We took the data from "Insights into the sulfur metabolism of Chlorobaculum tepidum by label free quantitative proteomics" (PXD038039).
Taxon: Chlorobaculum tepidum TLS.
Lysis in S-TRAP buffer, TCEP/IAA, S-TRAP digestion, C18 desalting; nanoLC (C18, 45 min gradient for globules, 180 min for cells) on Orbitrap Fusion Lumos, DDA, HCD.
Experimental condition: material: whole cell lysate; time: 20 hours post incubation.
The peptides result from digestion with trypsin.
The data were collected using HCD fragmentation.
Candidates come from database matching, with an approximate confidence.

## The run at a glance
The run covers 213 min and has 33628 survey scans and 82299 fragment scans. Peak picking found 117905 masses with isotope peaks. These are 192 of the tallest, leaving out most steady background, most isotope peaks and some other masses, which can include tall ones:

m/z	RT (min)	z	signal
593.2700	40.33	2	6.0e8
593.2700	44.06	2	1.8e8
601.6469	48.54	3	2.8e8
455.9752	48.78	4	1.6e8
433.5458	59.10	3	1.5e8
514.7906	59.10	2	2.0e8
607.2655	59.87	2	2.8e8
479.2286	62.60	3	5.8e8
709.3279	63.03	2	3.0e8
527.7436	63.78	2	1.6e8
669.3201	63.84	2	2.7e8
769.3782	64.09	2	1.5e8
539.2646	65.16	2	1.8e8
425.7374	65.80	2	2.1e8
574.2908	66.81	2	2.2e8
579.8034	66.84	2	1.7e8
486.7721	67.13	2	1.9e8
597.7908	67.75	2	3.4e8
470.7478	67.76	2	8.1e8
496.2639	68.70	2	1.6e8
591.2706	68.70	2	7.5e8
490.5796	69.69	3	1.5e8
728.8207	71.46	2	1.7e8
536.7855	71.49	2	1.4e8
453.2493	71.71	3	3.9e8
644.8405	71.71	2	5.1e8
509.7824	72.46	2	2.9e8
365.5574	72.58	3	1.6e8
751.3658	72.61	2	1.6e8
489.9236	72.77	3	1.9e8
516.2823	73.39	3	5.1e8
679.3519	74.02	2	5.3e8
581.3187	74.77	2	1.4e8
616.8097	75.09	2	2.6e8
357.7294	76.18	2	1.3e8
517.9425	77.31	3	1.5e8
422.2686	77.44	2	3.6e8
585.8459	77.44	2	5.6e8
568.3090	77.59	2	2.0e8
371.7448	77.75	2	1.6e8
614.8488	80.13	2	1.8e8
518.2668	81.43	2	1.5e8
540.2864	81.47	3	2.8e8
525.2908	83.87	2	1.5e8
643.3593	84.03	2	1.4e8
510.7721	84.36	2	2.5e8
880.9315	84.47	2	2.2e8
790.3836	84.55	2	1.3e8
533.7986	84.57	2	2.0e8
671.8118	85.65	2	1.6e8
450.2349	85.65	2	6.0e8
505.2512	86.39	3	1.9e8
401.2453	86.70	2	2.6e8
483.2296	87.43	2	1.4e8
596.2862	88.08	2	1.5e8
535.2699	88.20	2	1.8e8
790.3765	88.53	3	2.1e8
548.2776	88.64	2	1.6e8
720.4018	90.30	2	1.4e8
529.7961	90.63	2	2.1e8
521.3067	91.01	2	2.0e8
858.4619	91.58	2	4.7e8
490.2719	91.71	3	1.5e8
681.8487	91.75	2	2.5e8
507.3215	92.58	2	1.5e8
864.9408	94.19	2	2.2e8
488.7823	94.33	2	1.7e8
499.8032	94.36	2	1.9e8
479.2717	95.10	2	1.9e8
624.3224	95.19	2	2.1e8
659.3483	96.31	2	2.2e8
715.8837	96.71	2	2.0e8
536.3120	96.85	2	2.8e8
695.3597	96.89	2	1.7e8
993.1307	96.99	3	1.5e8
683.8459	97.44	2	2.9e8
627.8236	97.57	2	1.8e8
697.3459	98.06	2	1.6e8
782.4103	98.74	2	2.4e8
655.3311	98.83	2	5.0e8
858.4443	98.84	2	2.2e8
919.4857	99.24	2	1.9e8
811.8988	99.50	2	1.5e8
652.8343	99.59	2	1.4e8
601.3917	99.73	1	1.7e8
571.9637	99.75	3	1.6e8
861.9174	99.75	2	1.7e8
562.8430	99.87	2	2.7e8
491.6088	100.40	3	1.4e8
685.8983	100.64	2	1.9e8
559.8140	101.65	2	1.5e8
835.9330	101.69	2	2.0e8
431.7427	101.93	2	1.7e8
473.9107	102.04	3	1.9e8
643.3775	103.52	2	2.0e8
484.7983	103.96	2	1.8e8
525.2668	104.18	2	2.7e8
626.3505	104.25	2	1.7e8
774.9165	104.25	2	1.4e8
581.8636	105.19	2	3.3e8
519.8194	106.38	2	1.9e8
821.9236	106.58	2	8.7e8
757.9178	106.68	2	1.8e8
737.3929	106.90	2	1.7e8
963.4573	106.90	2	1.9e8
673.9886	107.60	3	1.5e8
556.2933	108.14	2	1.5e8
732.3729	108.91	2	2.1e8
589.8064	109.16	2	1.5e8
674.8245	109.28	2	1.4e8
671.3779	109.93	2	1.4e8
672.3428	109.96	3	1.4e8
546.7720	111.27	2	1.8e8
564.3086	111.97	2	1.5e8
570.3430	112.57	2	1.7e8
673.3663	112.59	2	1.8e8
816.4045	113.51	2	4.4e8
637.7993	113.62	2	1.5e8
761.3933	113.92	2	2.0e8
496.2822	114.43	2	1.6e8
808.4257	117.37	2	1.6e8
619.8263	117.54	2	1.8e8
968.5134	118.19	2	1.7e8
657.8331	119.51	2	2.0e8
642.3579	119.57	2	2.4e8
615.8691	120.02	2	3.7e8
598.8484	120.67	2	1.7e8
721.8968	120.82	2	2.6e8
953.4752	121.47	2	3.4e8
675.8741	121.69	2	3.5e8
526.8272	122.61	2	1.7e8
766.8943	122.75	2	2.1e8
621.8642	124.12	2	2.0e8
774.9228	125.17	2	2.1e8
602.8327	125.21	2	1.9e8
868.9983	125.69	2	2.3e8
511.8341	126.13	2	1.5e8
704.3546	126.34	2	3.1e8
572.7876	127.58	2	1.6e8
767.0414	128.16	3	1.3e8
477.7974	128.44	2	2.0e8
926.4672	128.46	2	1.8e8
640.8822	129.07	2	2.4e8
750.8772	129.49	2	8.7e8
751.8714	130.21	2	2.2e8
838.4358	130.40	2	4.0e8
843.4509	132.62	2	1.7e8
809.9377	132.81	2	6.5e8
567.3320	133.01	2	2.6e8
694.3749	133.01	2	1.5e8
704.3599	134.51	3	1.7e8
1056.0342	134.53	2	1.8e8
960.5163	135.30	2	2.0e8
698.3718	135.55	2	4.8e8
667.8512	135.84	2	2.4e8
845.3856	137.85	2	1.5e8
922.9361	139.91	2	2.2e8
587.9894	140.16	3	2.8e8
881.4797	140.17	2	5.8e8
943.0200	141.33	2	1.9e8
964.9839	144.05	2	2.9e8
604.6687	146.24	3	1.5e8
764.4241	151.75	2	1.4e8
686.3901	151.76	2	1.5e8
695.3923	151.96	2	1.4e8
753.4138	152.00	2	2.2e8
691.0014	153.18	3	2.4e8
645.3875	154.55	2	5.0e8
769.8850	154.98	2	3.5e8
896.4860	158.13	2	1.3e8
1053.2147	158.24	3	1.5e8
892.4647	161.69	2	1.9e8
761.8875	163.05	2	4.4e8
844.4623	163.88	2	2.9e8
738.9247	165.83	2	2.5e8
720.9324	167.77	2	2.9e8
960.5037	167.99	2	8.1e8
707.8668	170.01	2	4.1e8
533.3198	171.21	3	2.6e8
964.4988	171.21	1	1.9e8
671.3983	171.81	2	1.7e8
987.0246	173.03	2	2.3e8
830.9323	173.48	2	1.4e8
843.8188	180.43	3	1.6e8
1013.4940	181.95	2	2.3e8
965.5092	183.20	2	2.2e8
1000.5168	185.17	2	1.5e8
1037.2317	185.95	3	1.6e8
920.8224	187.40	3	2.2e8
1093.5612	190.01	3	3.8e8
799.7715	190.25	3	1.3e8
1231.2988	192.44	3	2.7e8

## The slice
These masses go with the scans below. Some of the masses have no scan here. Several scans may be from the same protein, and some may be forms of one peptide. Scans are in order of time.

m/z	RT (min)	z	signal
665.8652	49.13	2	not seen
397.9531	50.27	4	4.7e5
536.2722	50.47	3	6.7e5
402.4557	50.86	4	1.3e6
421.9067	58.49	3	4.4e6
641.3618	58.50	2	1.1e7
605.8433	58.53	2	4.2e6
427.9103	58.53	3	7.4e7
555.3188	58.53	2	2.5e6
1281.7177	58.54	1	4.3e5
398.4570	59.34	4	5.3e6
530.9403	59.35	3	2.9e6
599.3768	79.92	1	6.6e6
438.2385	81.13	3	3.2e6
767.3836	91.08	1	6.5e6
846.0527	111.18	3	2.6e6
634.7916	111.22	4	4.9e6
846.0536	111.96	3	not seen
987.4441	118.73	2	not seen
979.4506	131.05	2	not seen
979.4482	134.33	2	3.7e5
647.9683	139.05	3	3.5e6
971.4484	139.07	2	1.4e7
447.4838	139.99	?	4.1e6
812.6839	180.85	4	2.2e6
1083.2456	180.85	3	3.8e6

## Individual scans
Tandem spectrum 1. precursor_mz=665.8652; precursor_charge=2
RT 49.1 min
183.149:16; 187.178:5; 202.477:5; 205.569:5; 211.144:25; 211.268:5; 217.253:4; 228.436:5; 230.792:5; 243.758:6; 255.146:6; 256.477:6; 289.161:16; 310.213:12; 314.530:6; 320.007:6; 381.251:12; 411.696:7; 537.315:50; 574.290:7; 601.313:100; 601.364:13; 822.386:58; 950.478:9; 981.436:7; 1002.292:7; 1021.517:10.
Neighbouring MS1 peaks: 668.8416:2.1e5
Interpreted peaks: {"289.161": "y2+", "822.386": "y7+", "411.696": "y7++", "950.478": "y8+", "1021.517": "y9+", "211.144": "b2+", "310.213": "b3+", "381.251": "b4+", "183.149": "a2+"}
Candidate peptides:
#1 PIVAKPHSPDNR | probable, 90%
Protein: 3-isopropylmalate dehydratase, large subunit, putative (CT0614, Q8KER8)

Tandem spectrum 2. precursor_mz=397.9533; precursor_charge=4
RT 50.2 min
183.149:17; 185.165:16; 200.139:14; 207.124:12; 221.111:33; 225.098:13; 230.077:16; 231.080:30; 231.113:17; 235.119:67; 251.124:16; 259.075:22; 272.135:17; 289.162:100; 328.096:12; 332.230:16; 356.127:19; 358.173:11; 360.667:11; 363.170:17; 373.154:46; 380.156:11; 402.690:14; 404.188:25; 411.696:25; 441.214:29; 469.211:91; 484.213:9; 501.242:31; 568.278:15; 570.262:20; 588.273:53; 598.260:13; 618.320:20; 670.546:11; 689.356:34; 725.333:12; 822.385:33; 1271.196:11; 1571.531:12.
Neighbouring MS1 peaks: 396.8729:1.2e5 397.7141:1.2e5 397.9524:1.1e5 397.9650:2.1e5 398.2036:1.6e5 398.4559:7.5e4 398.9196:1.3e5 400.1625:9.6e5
Relative to scan 1, the neutral mass is about 258.07 Da heavier. Shared peaks include scan 1's y2+, y7+ and y7++. Moved by the same mass: that scan's b2+ to 469.211 (b4+ here), b3+ to 568.278 (b5+ here).
Interpreted peaks: {"289.162": "y2+", "404.188": "y3+", "501.242": "y4+", "251.124": "y4++", "588.273": "y5+", "725.333": "y6+", "363.170": "y6++", "822.385": "y7+", "411.696": "y7++", "259.075": "b2+", "356.127": "b3+", "469.211": "b4+", "568.278": "b5+", "272.135": "y2-NH3+", "484.213": "y4-NH3+", "570.262": "y5-H2O+", "402.690": "y7-H2O++", "231.080": "a2+", "441.214": "a4+", "200.139": "internal AK", "207.124": "internal PH-CO", "225.098": "internal HS", "230.077": "internal DN", "235.119": "internal PH"}
Candidate peptides:
#1 M(ox)E(-h2o)PIVAKPHSPDNR | probable, 90%
Protein: 3-isopropylmalate dehydratase, large subunit, putative (CT0614, Q8KER8)

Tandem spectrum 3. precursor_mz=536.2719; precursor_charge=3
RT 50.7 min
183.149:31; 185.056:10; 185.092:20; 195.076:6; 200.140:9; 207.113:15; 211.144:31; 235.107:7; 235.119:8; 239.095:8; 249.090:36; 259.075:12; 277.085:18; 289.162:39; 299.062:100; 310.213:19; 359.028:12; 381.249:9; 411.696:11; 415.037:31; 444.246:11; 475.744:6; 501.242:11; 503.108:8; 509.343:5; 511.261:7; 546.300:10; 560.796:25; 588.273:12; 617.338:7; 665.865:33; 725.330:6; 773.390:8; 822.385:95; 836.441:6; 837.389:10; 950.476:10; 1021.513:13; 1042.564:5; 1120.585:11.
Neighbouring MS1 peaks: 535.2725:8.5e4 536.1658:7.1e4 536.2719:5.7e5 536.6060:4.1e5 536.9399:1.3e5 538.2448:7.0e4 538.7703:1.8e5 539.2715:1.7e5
Relative to scan 2, the neutral mass is about 18.01 Da heavier. Shared peaks include scan 2's y2+, y4+, y5+, y6+, y7+ and y7++. Moved by the same mass: that scan's b2+ to 277.085.
Interpreted peaks: {"289.162": "y2+", "501.242": "y4+", "588.273": "y5+", "725.330": "y6+", "822.385": "y7+", "411.696": "y7++", "950.476": "y8+", "475.744": "y8++", "1021.513": "y9+", "511.261": "y9++", "1120.585": "y10+", "560.796": "y10++", "617.338": "y11++", "665.865": "y12++", "444.246": "y12+++", "277.085": "b2+", "259.075": "b2-H2O+", "1042.564": "b10-CH4SO+", "249.090": "a2+", "183.149": "internal PI-CO", "185.092": "internal SP", "200.140": "internal AK", "211.144": "internal PI", "235.119": "internal PH", "310.213": "internal PIV", "381.249": "internal PIVA", "509.343": "internal PIVAK"}
Candidate peptides:
#1 M(ox)EPIVAKPHSPDNR | confident, 99%
Protein: 3-isopropylmalate dehydratase, large subunit, putative (CT0614, Q8KER8)

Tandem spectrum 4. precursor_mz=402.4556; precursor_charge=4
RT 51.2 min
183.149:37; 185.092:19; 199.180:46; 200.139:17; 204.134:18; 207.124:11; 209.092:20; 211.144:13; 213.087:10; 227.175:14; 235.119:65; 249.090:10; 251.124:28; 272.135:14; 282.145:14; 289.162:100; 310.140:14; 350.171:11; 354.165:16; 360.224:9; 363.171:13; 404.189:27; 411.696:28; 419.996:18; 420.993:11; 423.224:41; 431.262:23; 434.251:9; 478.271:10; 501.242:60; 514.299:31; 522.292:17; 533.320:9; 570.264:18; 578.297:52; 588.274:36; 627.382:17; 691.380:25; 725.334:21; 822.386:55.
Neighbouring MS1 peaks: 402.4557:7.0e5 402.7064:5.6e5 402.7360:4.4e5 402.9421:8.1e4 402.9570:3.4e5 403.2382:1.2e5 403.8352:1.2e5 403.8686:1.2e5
The same neutral mass as scan 3, in a different charge state. Recurring here: that scan's y2+, y4+, y5+, y6+, y7+ and y7++.
Interpreted peaks: {"289.162": "y2+", "404.189": "y3+", "501.242": "y4+", "251.124": "y4++", "588.274": "y5+", "725.334": "y6+", "363.171": "y6++", "822.386": "y7+", "411.696": "y7++", "272.135": "y2-NH3+", "570.264": "y5-H2O+", "354.165": "y6-H2O++", "213.087": "b2-CH4SO+", "310.140": "b3-CH4SO+", "423.224": "b4-CH4SO+", "522.292": "b5-CH4SO+", "249.090": "a2+", "183.149": "internal PI-CO", "185.092": "internal SP", "200.139": "internal AK", "207.124": "internal PH-CO", "211.144": "internal PI", "235.119": "internal PH", "434.251": "internal AKPH"}
Candidate peptides:
#1 M(ox)EPIVAKPHSPDNR | probable, 90%
Protein: 3-isopropylmalate dehydratase, large subunit, putative (CT0614, Q8KER8)

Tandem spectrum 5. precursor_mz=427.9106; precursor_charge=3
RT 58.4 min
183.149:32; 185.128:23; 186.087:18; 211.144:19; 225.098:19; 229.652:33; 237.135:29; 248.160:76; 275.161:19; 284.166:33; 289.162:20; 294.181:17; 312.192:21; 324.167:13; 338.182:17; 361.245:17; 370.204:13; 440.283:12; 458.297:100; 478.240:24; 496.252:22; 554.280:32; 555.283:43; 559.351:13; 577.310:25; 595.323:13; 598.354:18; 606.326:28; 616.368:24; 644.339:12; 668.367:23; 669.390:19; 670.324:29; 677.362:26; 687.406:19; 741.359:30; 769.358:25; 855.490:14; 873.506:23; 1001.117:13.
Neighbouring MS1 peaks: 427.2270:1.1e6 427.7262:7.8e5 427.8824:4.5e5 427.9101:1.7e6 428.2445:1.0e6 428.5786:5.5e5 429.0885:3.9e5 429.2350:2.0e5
Interpreted peaks: {"248.160": "y2+", "361.245": "y3+", "458.297": "y4+", "229.652": "y4++", "559.351": "y5+", "616.368": "y6+", "687.406": "y7+", "873.506": "y9+", "496.252": "b5+", "595.323": "b6+", "440.283": "y4-H2O+", "598.354": "y6-H2O+", "669.390": "y7-H2O+", "855.490": "y9-H2O+", "478.240": "b5-H2O+", "577.310": "b6-H2O+", "289.162": "b6-H2O++", "183.149": "internal PI-CO", "211.144": "internal PI", "225.098": "internal HS", "237.135": "internal VH", "294.181": "internal TPI-H2O", "312.192": "internal TPI", "324.167": "internal VHS", "338.182": "internal TVH"}
Candidate peptides:
#1 ATVHSVAGTPITK | confident, 99%
Protein: 3-isopropylmalate dehydratase, large subunit, putative (CT0614, Q8KER8)

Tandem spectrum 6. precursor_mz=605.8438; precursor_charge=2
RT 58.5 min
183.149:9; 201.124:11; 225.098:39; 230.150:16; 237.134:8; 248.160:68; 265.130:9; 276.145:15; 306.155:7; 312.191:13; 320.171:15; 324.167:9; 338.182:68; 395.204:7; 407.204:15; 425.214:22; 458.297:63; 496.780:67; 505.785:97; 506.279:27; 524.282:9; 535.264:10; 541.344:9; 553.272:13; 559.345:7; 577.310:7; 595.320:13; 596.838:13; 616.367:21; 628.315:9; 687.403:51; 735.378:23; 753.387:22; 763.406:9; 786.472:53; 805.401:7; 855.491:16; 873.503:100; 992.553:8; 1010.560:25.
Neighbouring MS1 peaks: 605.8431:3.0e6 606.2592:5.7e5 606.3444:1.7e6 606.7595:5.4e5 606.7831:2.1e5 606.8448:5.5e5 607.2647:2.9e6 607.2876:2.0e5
Relative to scan 5, the neutral mass is about 71.04 Da lighter. The two peak together, so the shorter may have broken off the longer in the ion source. The peaks in common include scan 5's y2+, y4+, y5+, y6+, y7+ and y9+. Shifted by that mass: that scan's b5+ to 425.214 (b4+ here), b6+ to 524.282 (b5+ here).
Interpreted peaks: {"248.160": "y2+", "458.297": "y4+", "559.345": "y5+", "616.367": "y6+", "687.403": "y7+", "786.472": "y8+", "873.503": "y9+", "1010.560": "y10+", "505.785": "y10++", "201.124": "b2+", "338.182": "b3+", "425.214": "b4+", "524.282": "b5+", "595.320": "b6+", "753.387": "b8+", "230.150": "y2-H2O+", "855.491": "y9-H2O+", "992.553": "y10-H2O+", "496.780": "y10-H2O++", "320.171": "b3-H2O+", "407.204": "b4-H2O+", "577.310": "b6-H2O+", "735.378": "b8-H2O+", "596.838": "precursor-H2O++", "225.098": "internal HS", "237.134": "internal VH", "306.155": "internal VHS-H2O", "312.191": "internal TPI", "324.167": "internal VHS", "395.204": "internal HSVA"}
Candidate peptides:
#1 TVHSVAGTPITK | confident, 99%
Protein: 3-isopropylmalate dehydratase, large subunit, putative (CT0614, Q8KER8)

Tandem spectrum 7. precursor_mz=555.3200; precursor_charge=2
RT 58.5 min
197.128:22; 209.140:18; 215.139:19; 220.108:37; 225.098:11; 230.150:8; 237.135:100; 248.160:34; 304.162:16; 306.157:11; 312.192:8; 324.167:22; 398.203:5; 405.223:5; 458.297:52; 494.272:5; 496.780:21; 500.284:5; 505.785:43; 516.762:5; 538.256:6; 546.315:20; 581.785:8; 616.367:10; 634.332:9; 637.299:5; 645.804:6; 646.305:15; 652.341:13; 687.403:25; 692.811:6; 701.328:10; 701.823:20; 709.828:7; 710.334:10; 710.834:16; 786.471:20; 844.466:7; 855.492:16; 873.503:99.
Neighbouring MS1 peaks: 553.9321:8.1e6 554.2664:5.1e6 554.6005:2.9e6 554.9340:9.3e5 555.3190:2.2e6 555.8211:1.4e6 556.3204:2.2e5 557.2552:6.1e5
Against scan 6, the neutral mass is about 101.05 Da lighter. The two peak together, so the shorter may have broken off the longer in the ion source. The peaks in common include scan 6's y2+, y4+, y6+, y7+, y8+, y9+ and y10++. Moved by the same mass: that scan's b3+ to 237.135 (b2+ here), b4+ to 324.167 (b3+ here), b6+ to 494.272 (b5+ here), b8+ to 652.341 (b7+ here).
Interpreted peaks: {"248.160": "y2+", "458.297": "y4+", "616.367": "y6+", "687.403": "y7+", "786.471": "y8+", "873.503": "y9+", "505.785": "y10++", "237.135": "b2+", "324.167": "b3+", "494.272": "b5+", "652.341": "b7+", "230.150": "y2-H2O+", "855.492": "y9-H2O+", "496.780": "y10-H2O++", "306.157": "b3-H2O+", "405.223": "b4-H2O+", "634.332": "b7-H2O+", "844.466": "b9-H2O+", "209.140": "a2+", "546.315": "precursor-H2O++", "197.128": "internal IT-H2O", "215.139": "internal IT", "225.098": "internal HS", "312.192": "internal TPI"}
Candidate peptides:
#1 VHSVAGTPITK | confident, 99%
Protein: 3-isopropylmalate dehydratase, large subunit, putative (CT0614, Q8KER8)

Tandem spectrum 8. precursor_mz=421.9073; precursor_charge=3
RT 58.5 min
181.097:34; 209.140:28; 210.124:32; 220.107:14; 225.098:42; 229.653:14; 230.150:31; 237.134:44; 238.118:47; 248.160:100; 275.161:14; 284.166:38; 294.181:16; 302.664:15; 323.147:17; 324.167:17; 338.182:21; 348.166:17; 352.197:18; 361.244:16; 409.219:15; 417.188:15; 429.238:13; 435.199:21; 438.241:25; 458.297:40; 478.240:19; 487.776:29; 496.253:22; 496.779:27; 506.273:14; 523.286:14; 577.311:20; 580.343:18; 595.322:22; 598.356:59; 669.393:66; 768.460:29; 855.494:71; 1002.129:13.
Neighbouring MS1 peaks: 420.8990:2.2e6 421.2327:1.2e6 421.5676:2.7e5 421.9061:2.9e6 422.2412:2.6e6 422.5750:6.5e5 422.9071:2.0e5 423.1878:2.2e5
Against scan 5, the neutral mass is about 18.01 Da lighter. Shared peaks include that scan's b5+, b6+, y2+, y3+, y4+ and y4++. Moved by the same mass: scan 5's y6+ to 598.356, y7+ to 669.393, y9+ to 855.494.
Interpreted peaks: {"248.160": "y2+", "361.244": "y3+", "458.297": "y4+", "229.653": "y4++", "598.356": "y6+", "669.393": "y7+", "768.460": "y8+", "855.494": "y9+", "496.779": "y10++", "409.219": "b4+", "496.253": "b5+", "595.322": "b6+", "230.150": "y2-H2O+", "580.343": "y6-H2O+", "487.776": "y10-H2O++", "478.240": "b5-H2O+", "577.311": "b6-H2O+", "181.097": "internal T(-h2o)P", "209.140": "internal VH-CO", "220.107": "internal GT(-h2o)P-H2O", "225.098": "internal HS", "237.134": "internal VH", "238.118": "internal GT(-h2o)P", "294.181": "internal T(-h2o)PI", "324.167": "internal VHS", "338.182": "internal TVH"}
Candidate peptides:
#1 ATVHSVAGT(-h2o)PITK | probable, 90%
Protein: 3-isopropylmalate dehydratase, large subunit, putative (CT0614, Q8KER8)

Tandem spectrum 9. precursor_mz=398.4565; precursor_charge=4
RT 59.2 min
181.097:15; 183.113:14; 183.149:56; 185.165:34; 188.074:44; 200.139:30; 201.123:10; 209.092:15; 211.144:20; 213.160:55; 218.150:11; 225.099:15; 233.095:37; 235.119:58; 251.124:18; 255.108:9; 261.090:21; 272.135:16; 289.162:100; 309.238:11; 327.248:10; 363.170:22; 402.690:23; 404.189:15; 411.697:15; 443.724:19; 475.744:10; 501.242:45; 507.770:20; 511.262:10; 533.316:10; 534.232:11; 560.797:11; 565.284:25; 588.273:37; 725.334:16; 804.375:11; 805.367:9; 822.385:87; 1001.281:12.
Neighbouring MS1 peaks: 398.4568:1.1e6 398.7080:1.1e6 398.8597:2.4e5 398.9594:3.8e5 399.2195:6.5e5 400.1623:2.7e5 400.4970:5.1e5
Against scan 4, the neutral mass is about 16.00 Da lighter. Recurring here: scan 4's y3+, y4+, y4++, y5+, y6+, y6++, y7+ and y7++.
Interpreted peaks: {"289.162": "y2+", "404.189": "y3+", "501.242": "y4+", "251.124": "y4++", "588.273": "y5+", "725.334": "y6+", "363.170": "y6++", "822.385": "y7+", "411.697": "y7++", "475.744": "y8++", "511.262": "y9++", "560.797": "y10++", "261.090": "b2+", "272.135": "y2-NH3+", "804.375": "y7-H2O+", "402.690": "y7-H2O++", "233.095": "a2+", "183.149": "internal PI-CO", "185.165": "internal IV-CO", "200.139": "internal AK", "211.144": "internal PI", "213.160": "internal IV", "225.099": "internal HS", "235.119": "internal PH", "534.232": "internal PHSPD"}
Candidate peptides:
#1 MEPIVAKPHSPDNR | confident, 99%
Protein: 3-isopropylmalate dehydratase, large subunit, putative (CT0614, Q8KER8)

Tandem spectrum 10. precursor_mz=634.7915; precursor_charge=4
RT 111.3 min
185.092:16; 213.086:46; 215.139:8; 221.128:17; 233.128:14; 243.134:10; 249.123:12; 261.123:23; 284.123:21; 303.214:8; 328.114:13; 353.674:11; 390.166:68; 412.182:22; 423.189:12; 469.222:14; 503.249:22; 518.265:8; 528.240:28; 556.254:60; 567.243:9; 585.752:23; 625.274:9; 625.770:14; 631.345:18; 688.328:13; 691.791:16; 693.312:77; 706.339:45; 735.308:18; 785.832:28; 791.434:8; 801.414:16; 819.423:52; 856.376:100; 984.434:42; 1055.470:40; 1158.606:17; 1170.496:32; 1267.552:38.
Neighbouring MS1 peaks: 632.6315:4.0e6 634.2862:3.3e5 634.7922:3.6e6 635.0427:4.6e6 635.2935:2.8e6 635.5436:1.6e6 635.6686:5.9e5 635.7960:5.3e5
Interpreted peaks: {"469.222": "y3+", "556.254": "y4+", "693.312": "y5+", "856.376": "y6+", "984.434": "y7+", "1055.470": "y8+", "528.240": "y8++", "1170.496": "y9+", "585.752": "y9++", "1267.552": "y10+", "423.189": "y10+++", "691.791": "y11++", "735.308": "y12++", "785.832": "y13++", "706.339": "b6+", "353.674": "b6++", "819.423": "b7+", "625.274": "y10-H2O++", "625.770": "y10-NH3++", "688.328": "b6-H2O+", "801.414": "b7-H2O+", "791.434": "a7+", "185.092": "internal DP-CO", "213.086": "internal DP", "215.139": "internal EI-CO", "221.128": "internal FT-CO", "233.128": "internal PY-CO", "243.134": "internal EI", "249.123": "internal FT", "261.123": "internal PY", "284.123": "internal PDA", "328.114": "internal DPD", "390.166": "internal PYE", "412.182": "internal PDAQ", "503.249": "internal PYEI"}
Candidate peptides:
#1 TSKPYEIFTSDPDAQYHSMYR | confident, 99%
Protein: 3-isopropylmalate dehydratase, large subunit, putative (CT0614, Q8KER8)

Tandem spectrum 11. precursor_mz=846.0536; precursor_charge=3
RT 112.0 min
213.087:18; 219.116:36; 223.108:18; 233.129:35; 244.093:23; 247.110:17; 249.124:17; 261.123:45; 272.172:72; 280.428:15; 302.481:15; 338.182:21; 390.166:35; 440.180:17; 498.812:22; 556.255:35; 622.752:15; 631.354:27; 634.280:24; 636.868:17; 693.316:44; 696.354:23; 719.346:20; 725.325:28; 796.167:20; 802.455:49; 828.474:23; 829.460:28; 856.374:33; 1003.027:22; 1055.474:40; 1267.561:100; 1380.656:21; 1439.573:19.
The same neutral mass as scan 10, at another charge. The peaks in common include that scan's y4+, y5+, y6+, y8+ and y10+.
Interpreted peaks: {"338.182": "y2+", "556.255": "y4+", "693.316": "y5+", "856.374": "y6+", "1055.474": "y8+", "1267.561": "y10+", "634.280": "y10++", "390.166": "internal PYE"}
Candidate peptides:
#1 TSKPYEIFTSDPDAQYHSMYR | probable, 90%
Protein: 3-isopropylmalate dehydratase, large subunit, putative (CT0614, Q8KER8)

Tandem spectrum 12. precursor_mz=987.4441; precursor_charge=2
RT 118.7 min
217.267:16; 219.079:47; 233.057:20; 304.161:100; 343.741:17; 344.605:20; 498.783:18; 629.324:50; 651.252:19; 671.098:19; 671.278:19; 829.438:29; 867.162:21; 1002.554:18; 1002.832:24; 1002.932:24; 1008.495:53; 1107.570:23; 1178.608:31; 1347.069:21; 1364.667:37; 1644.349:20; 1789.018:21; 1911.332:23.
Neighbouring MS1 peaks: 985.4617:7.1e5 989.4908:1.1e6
Interpreted peaks: no assignments
Candidate peptides: unknown

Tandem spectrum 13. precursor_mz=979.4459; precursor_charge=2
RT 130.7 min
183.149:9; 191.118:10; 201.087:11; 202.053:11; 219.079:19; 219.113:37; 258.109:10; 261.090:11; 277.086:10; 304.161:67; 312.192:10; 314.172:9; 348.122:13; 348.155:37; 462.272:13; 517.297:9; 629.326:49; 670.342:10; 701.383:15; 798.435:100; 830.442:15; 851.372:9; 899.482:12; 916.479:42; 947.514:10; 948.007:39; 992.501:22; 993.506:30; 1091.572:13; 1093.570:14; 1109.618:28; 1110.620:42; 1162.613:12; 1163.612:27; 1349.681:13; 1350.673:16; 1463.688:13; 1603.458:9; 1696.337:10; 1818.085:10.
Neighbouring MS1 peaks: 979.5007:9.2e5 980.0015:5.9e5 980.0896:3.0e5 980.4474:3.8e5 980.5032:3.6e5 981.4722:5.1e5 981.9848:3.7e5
Interpreted peaks: {"304.161": "y2+", "629.326": "y5+", "992.501": "y8+", "1091.572": "y9+", "1162.613": "y10+", "1463.688": "y13+", "219.079": "b2+", "348.122": "b3+", "258.109": "internal GEA"}
Candidate peptides:
#1 AM(ox)EFDGEAVYSLPIDER | confident, 99%
Protein: 3-isopropylmalate dehydratase, large subunit, putative (CT0614, Q8KER8)
Looks chimeric with: FAEIMEQPLTPPSGIAEK, 2+, precursor 979.50. Ions: b2+ 219.113, b3+ 348.155, y5+ 517.297, y7+ 701.383, y8+ 798.435, y9+ 899.482, y11+ 1109.618

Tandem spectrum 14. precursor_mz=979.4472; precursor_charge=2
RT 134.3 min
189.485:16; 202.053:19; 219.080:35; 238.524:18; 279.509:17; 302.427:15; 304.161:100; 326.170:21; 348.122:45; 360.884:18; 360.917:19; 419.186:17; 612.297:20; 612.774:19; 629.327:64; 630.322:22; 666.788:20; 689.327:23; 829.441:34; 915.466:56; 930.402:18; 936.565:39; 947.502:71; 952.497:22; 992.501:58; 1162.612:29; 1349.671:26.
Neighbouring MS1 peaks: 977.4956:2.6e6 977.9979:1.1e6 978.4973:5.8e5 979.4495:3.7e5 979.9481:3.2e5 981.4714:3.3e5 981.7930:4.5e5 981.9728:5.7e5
The same precursor as scan 13, but 4 min later. Recurring here: scan 13's b2+, b3+, y2+, y5+, y8+ and y10+.
Interpreted peaks: {"304.161": "y2+", "419.186": "y3+", "629.327": "y5+", "829.441": "y7+", "992.501": "y8+", "1162.612": "y10+", "219.080": "b2+", "348.122": "b3+", "612.297": "y5-NH3+", "326.170": "internal PID"}
Candidate peptides:
#1 AM(ox)EFDGEAVYSLPIDER | confident, 99%
Protein: 3-isopropylmalate dehydratase, large subunit, putative (CT0614, Q8KER8)

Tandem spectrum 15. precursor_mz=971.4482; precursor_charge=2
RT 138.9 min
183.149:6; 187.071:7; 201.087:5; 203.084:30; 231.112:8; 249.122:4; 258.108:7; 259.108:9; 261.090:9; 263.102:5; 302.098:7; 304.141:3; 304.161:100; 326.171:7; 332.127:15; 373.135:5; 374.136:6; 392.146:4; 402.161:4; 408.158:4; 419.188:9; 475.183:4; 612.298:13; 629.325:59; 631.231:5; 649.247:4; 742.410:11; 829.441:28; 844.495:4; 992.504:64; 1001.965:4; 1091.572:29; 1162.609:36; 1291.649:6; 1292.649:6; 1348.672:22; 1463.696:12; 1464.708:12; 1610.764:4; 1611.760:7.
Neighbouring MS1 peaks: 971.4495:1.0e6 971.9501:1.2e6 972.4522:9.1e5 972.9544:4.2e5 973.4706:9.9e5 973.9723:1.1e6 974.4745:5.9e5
Relative to scan 13, the neutral mass is about 16.00 Da lighter. Shared peaks include that scan's y2+, y5+, y8+, y9+, y10+ and y13+. Moved by the same mass: that scan's b2+ to 203.084, b3+ to 332.127.
Interpreted peaks: {"304.161": "y2+", "419.188": "y3+", "629.325": "y5+", "742.410": "y6+", "829.441": "y7+", "992.504": "y8+", "1091.572": "y9+", "1162.609": "y10+", "1291.649": "y11+", "1348.672": "y12+", "1463.696": "y13+", "1610.764": "y14+", "203.084": "b2+", "332.127": "b3+", "402.161": "y3-NH3+", "612.298": "y5-NH3+", "187.071": "internal GE", "201.087": "internal EA", "258.108": "internal GEA", "261.090": "internal ME", "263.102": "internal FD", "302.098": "internal DGE", "326.171": "internal PID", "373.135": "internal DGEA", "374.136": "internal EFD-H2O", "392.146": "internal EFD", "408.158": "internal MEF", "1292.649": "y11+ iso1", "1464.708": "y13+ iso1", "1611.760": "y14+ iso1"}
Candidate peptides:
#1 AMEFDGEAVYSLPIDER | confident, 99%
Protein: 3-isopropylmalate dehydratase, large subunit, putative (CT0614, Q8KER8)

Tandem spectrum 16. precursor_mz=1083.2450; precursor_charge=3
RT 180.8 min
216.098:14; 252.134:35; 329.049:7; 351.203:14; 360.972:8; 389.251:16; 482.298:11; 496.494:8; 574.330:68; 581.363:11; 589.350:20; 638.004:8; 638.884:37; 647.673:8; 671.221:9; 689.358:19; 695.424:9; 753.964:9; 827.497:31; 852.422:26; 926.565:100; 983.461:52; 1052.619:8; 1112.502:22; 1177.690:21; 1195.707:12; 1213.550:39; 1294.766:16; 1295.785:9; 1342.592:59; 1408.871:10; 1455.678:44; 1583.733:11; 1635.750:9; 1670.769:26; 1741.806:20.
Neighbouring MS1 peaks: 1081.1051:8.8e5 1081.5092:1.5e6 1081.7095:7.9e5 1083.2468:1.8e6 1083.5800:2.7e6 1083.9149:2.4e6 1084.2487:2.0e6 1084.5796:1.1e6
Interpreted peaks: {"389.251": "y3+", "574.330": "y5+", "689.358": "y6+", "852.422": "y7+", "983.461": "y8+", "1112.502": "y9+", "1213.550": "y10+", "1342.592": "y11+", "1455.678": "y12+", "1583.733": "y13+", "1670.769": "y14+", "1741.806": "y15+", "827.497": "b8+", "926.565": "b9+", "1195.707": "b12+", "1294.766": "b13+", "753.964": "b15++", "482.298": "b5-NH3+", "1177.690": "b12-H2O+", "589.350": "b12-H2O++", "638.884": "b13-H2O++", "695.424": "b14-H2O++", "216.098": "internal TN", "581.363": "internal PATVLV"}
Candidate peptides:
#1 KVAVTTNIVPATVLVASQLETEMYDGQTLR | confident, 99%
Protein: 3-isopropylmalate dehydratase, large subunit, putative (CT0614, Q8KER8)

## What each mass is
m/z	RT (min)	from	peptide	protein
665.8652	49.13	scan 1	PIVAKPHSPDNR	3-isopropylmalate dehydratase, large subunit, putative (Q8KER8)
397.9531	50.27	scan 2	M(ox)E(-h2o)PIVAKPHSPDNR	3-isopropylmalate dehydratase, large subunit, putative (Q8KER8)
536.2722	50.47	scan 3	M(ox)EPIVAKPHSPDNR	3-isopropylmalate dehydratase, large subunit, putative (Q8KER8)
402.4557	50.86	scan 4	M(ox)EPIVAKPHSPDNR	3-isopropylmalate dehydratase, large subunit, putative (Q8KER8)
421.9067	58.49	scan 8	ATVHSVAGT(-h2o)PITK	3-isopropylmalate dehydratase, large subunit, putative (Q8KER8)
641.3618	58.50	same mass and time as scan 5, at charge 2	ATVHSVAGTPITK	3-isopropylmalate dehydratase, large subunit, putative (Q8KER8)
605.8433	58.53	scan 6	TVHSVAGTPITK	3-isopropylmalate dehydratase, large subunit, putative (Q8KER8)
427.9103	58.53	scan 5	ATVHSVAGTPITK	3-isopropylmalate dehydratase, large subunit, putative (Q8KER8)
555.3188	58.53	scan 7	VHSVAGTPITK	3-isopropylmalate dehydratase, large subunit, putative (Q8KER8)
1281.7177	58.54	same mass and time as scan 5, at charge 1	ATVHSVAGTPITK	3-isopropylmalate dehydratase, large subunit, putative (Q8KER8)
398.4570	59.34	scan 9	MEPIVAKPHSPDNR	3-isopropylmalate dehydratase, large subunit, putative (Q8KER8)
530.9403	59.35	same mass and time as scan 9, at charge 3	MEPIVAKPHSPDNR	3-isopropylmalate dehydratase, large subunit, putative (Q8KER8)
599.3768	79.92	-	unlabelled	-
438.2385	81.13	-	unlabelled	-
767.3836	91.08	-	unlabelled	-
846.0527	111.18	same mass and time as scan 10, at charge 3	TSKPYEIFTSDPDAQYHSMYR	3-isopropylmalate dehydratase, large subunit, putative (Q8KER8)
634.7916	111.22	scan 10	TSKPYEIFTSDPDAQYHSMYR	3-isopropylmalate dehydratase, large subunit, putative (Q8KER8)
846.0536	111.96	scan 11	TSKPYEIFTSDPDAQYHSMYR	3-isopropylmalate dehydratase, large subunit, putative (Q8KER8)
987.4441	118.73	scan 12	unlabelled	-
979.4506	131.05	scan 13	AM(ox)EFDGEAVYSLPIDER	3-isopropylmalate dehydratase, large subunit, putative (Q8KER8)
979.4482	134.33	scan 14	AM(ox)EFDGEAVYSLPIDER	3-isopropylmalate dehydratase, large subunit, putative (Q8KER8)
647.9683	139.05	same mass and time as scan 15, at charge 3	AMEFDGEAVYSLPIDER	3-isopropylmalate dehydratase, large subunit, putative (Q8KER8)
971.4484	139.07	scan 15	AMEFDGEAVYSLPIDER	3-isopropylmalate dehydratase, large subunit, putative (Q8KER8)
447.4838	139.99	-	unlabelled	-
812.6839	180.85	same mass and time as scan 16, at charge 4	KVAVTTNIVPATVLVASQLETEMYDGQTLR	3-isopropylmalate dehydratase, large subunit, putative (Q8KER8)
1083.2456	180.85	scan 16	KVAVTTNIVPATVLVASQLETEMYDGQTLR	3-isopropylmalate dehydratase, large subunit, putative (Q8KER8)

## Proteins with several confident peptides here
- Scans 1, 2, 3, 4, 5, 6, 7, 8, 9, 10, 11, 13, 14, 15 and 16: 8 peptides of 3-isopropylmalate dehydratase, large subunit, putative (CT0614, Q8KER8). These scans cover residues 200-216, 247-267, 273-299 and 324-353 of its 431 residues.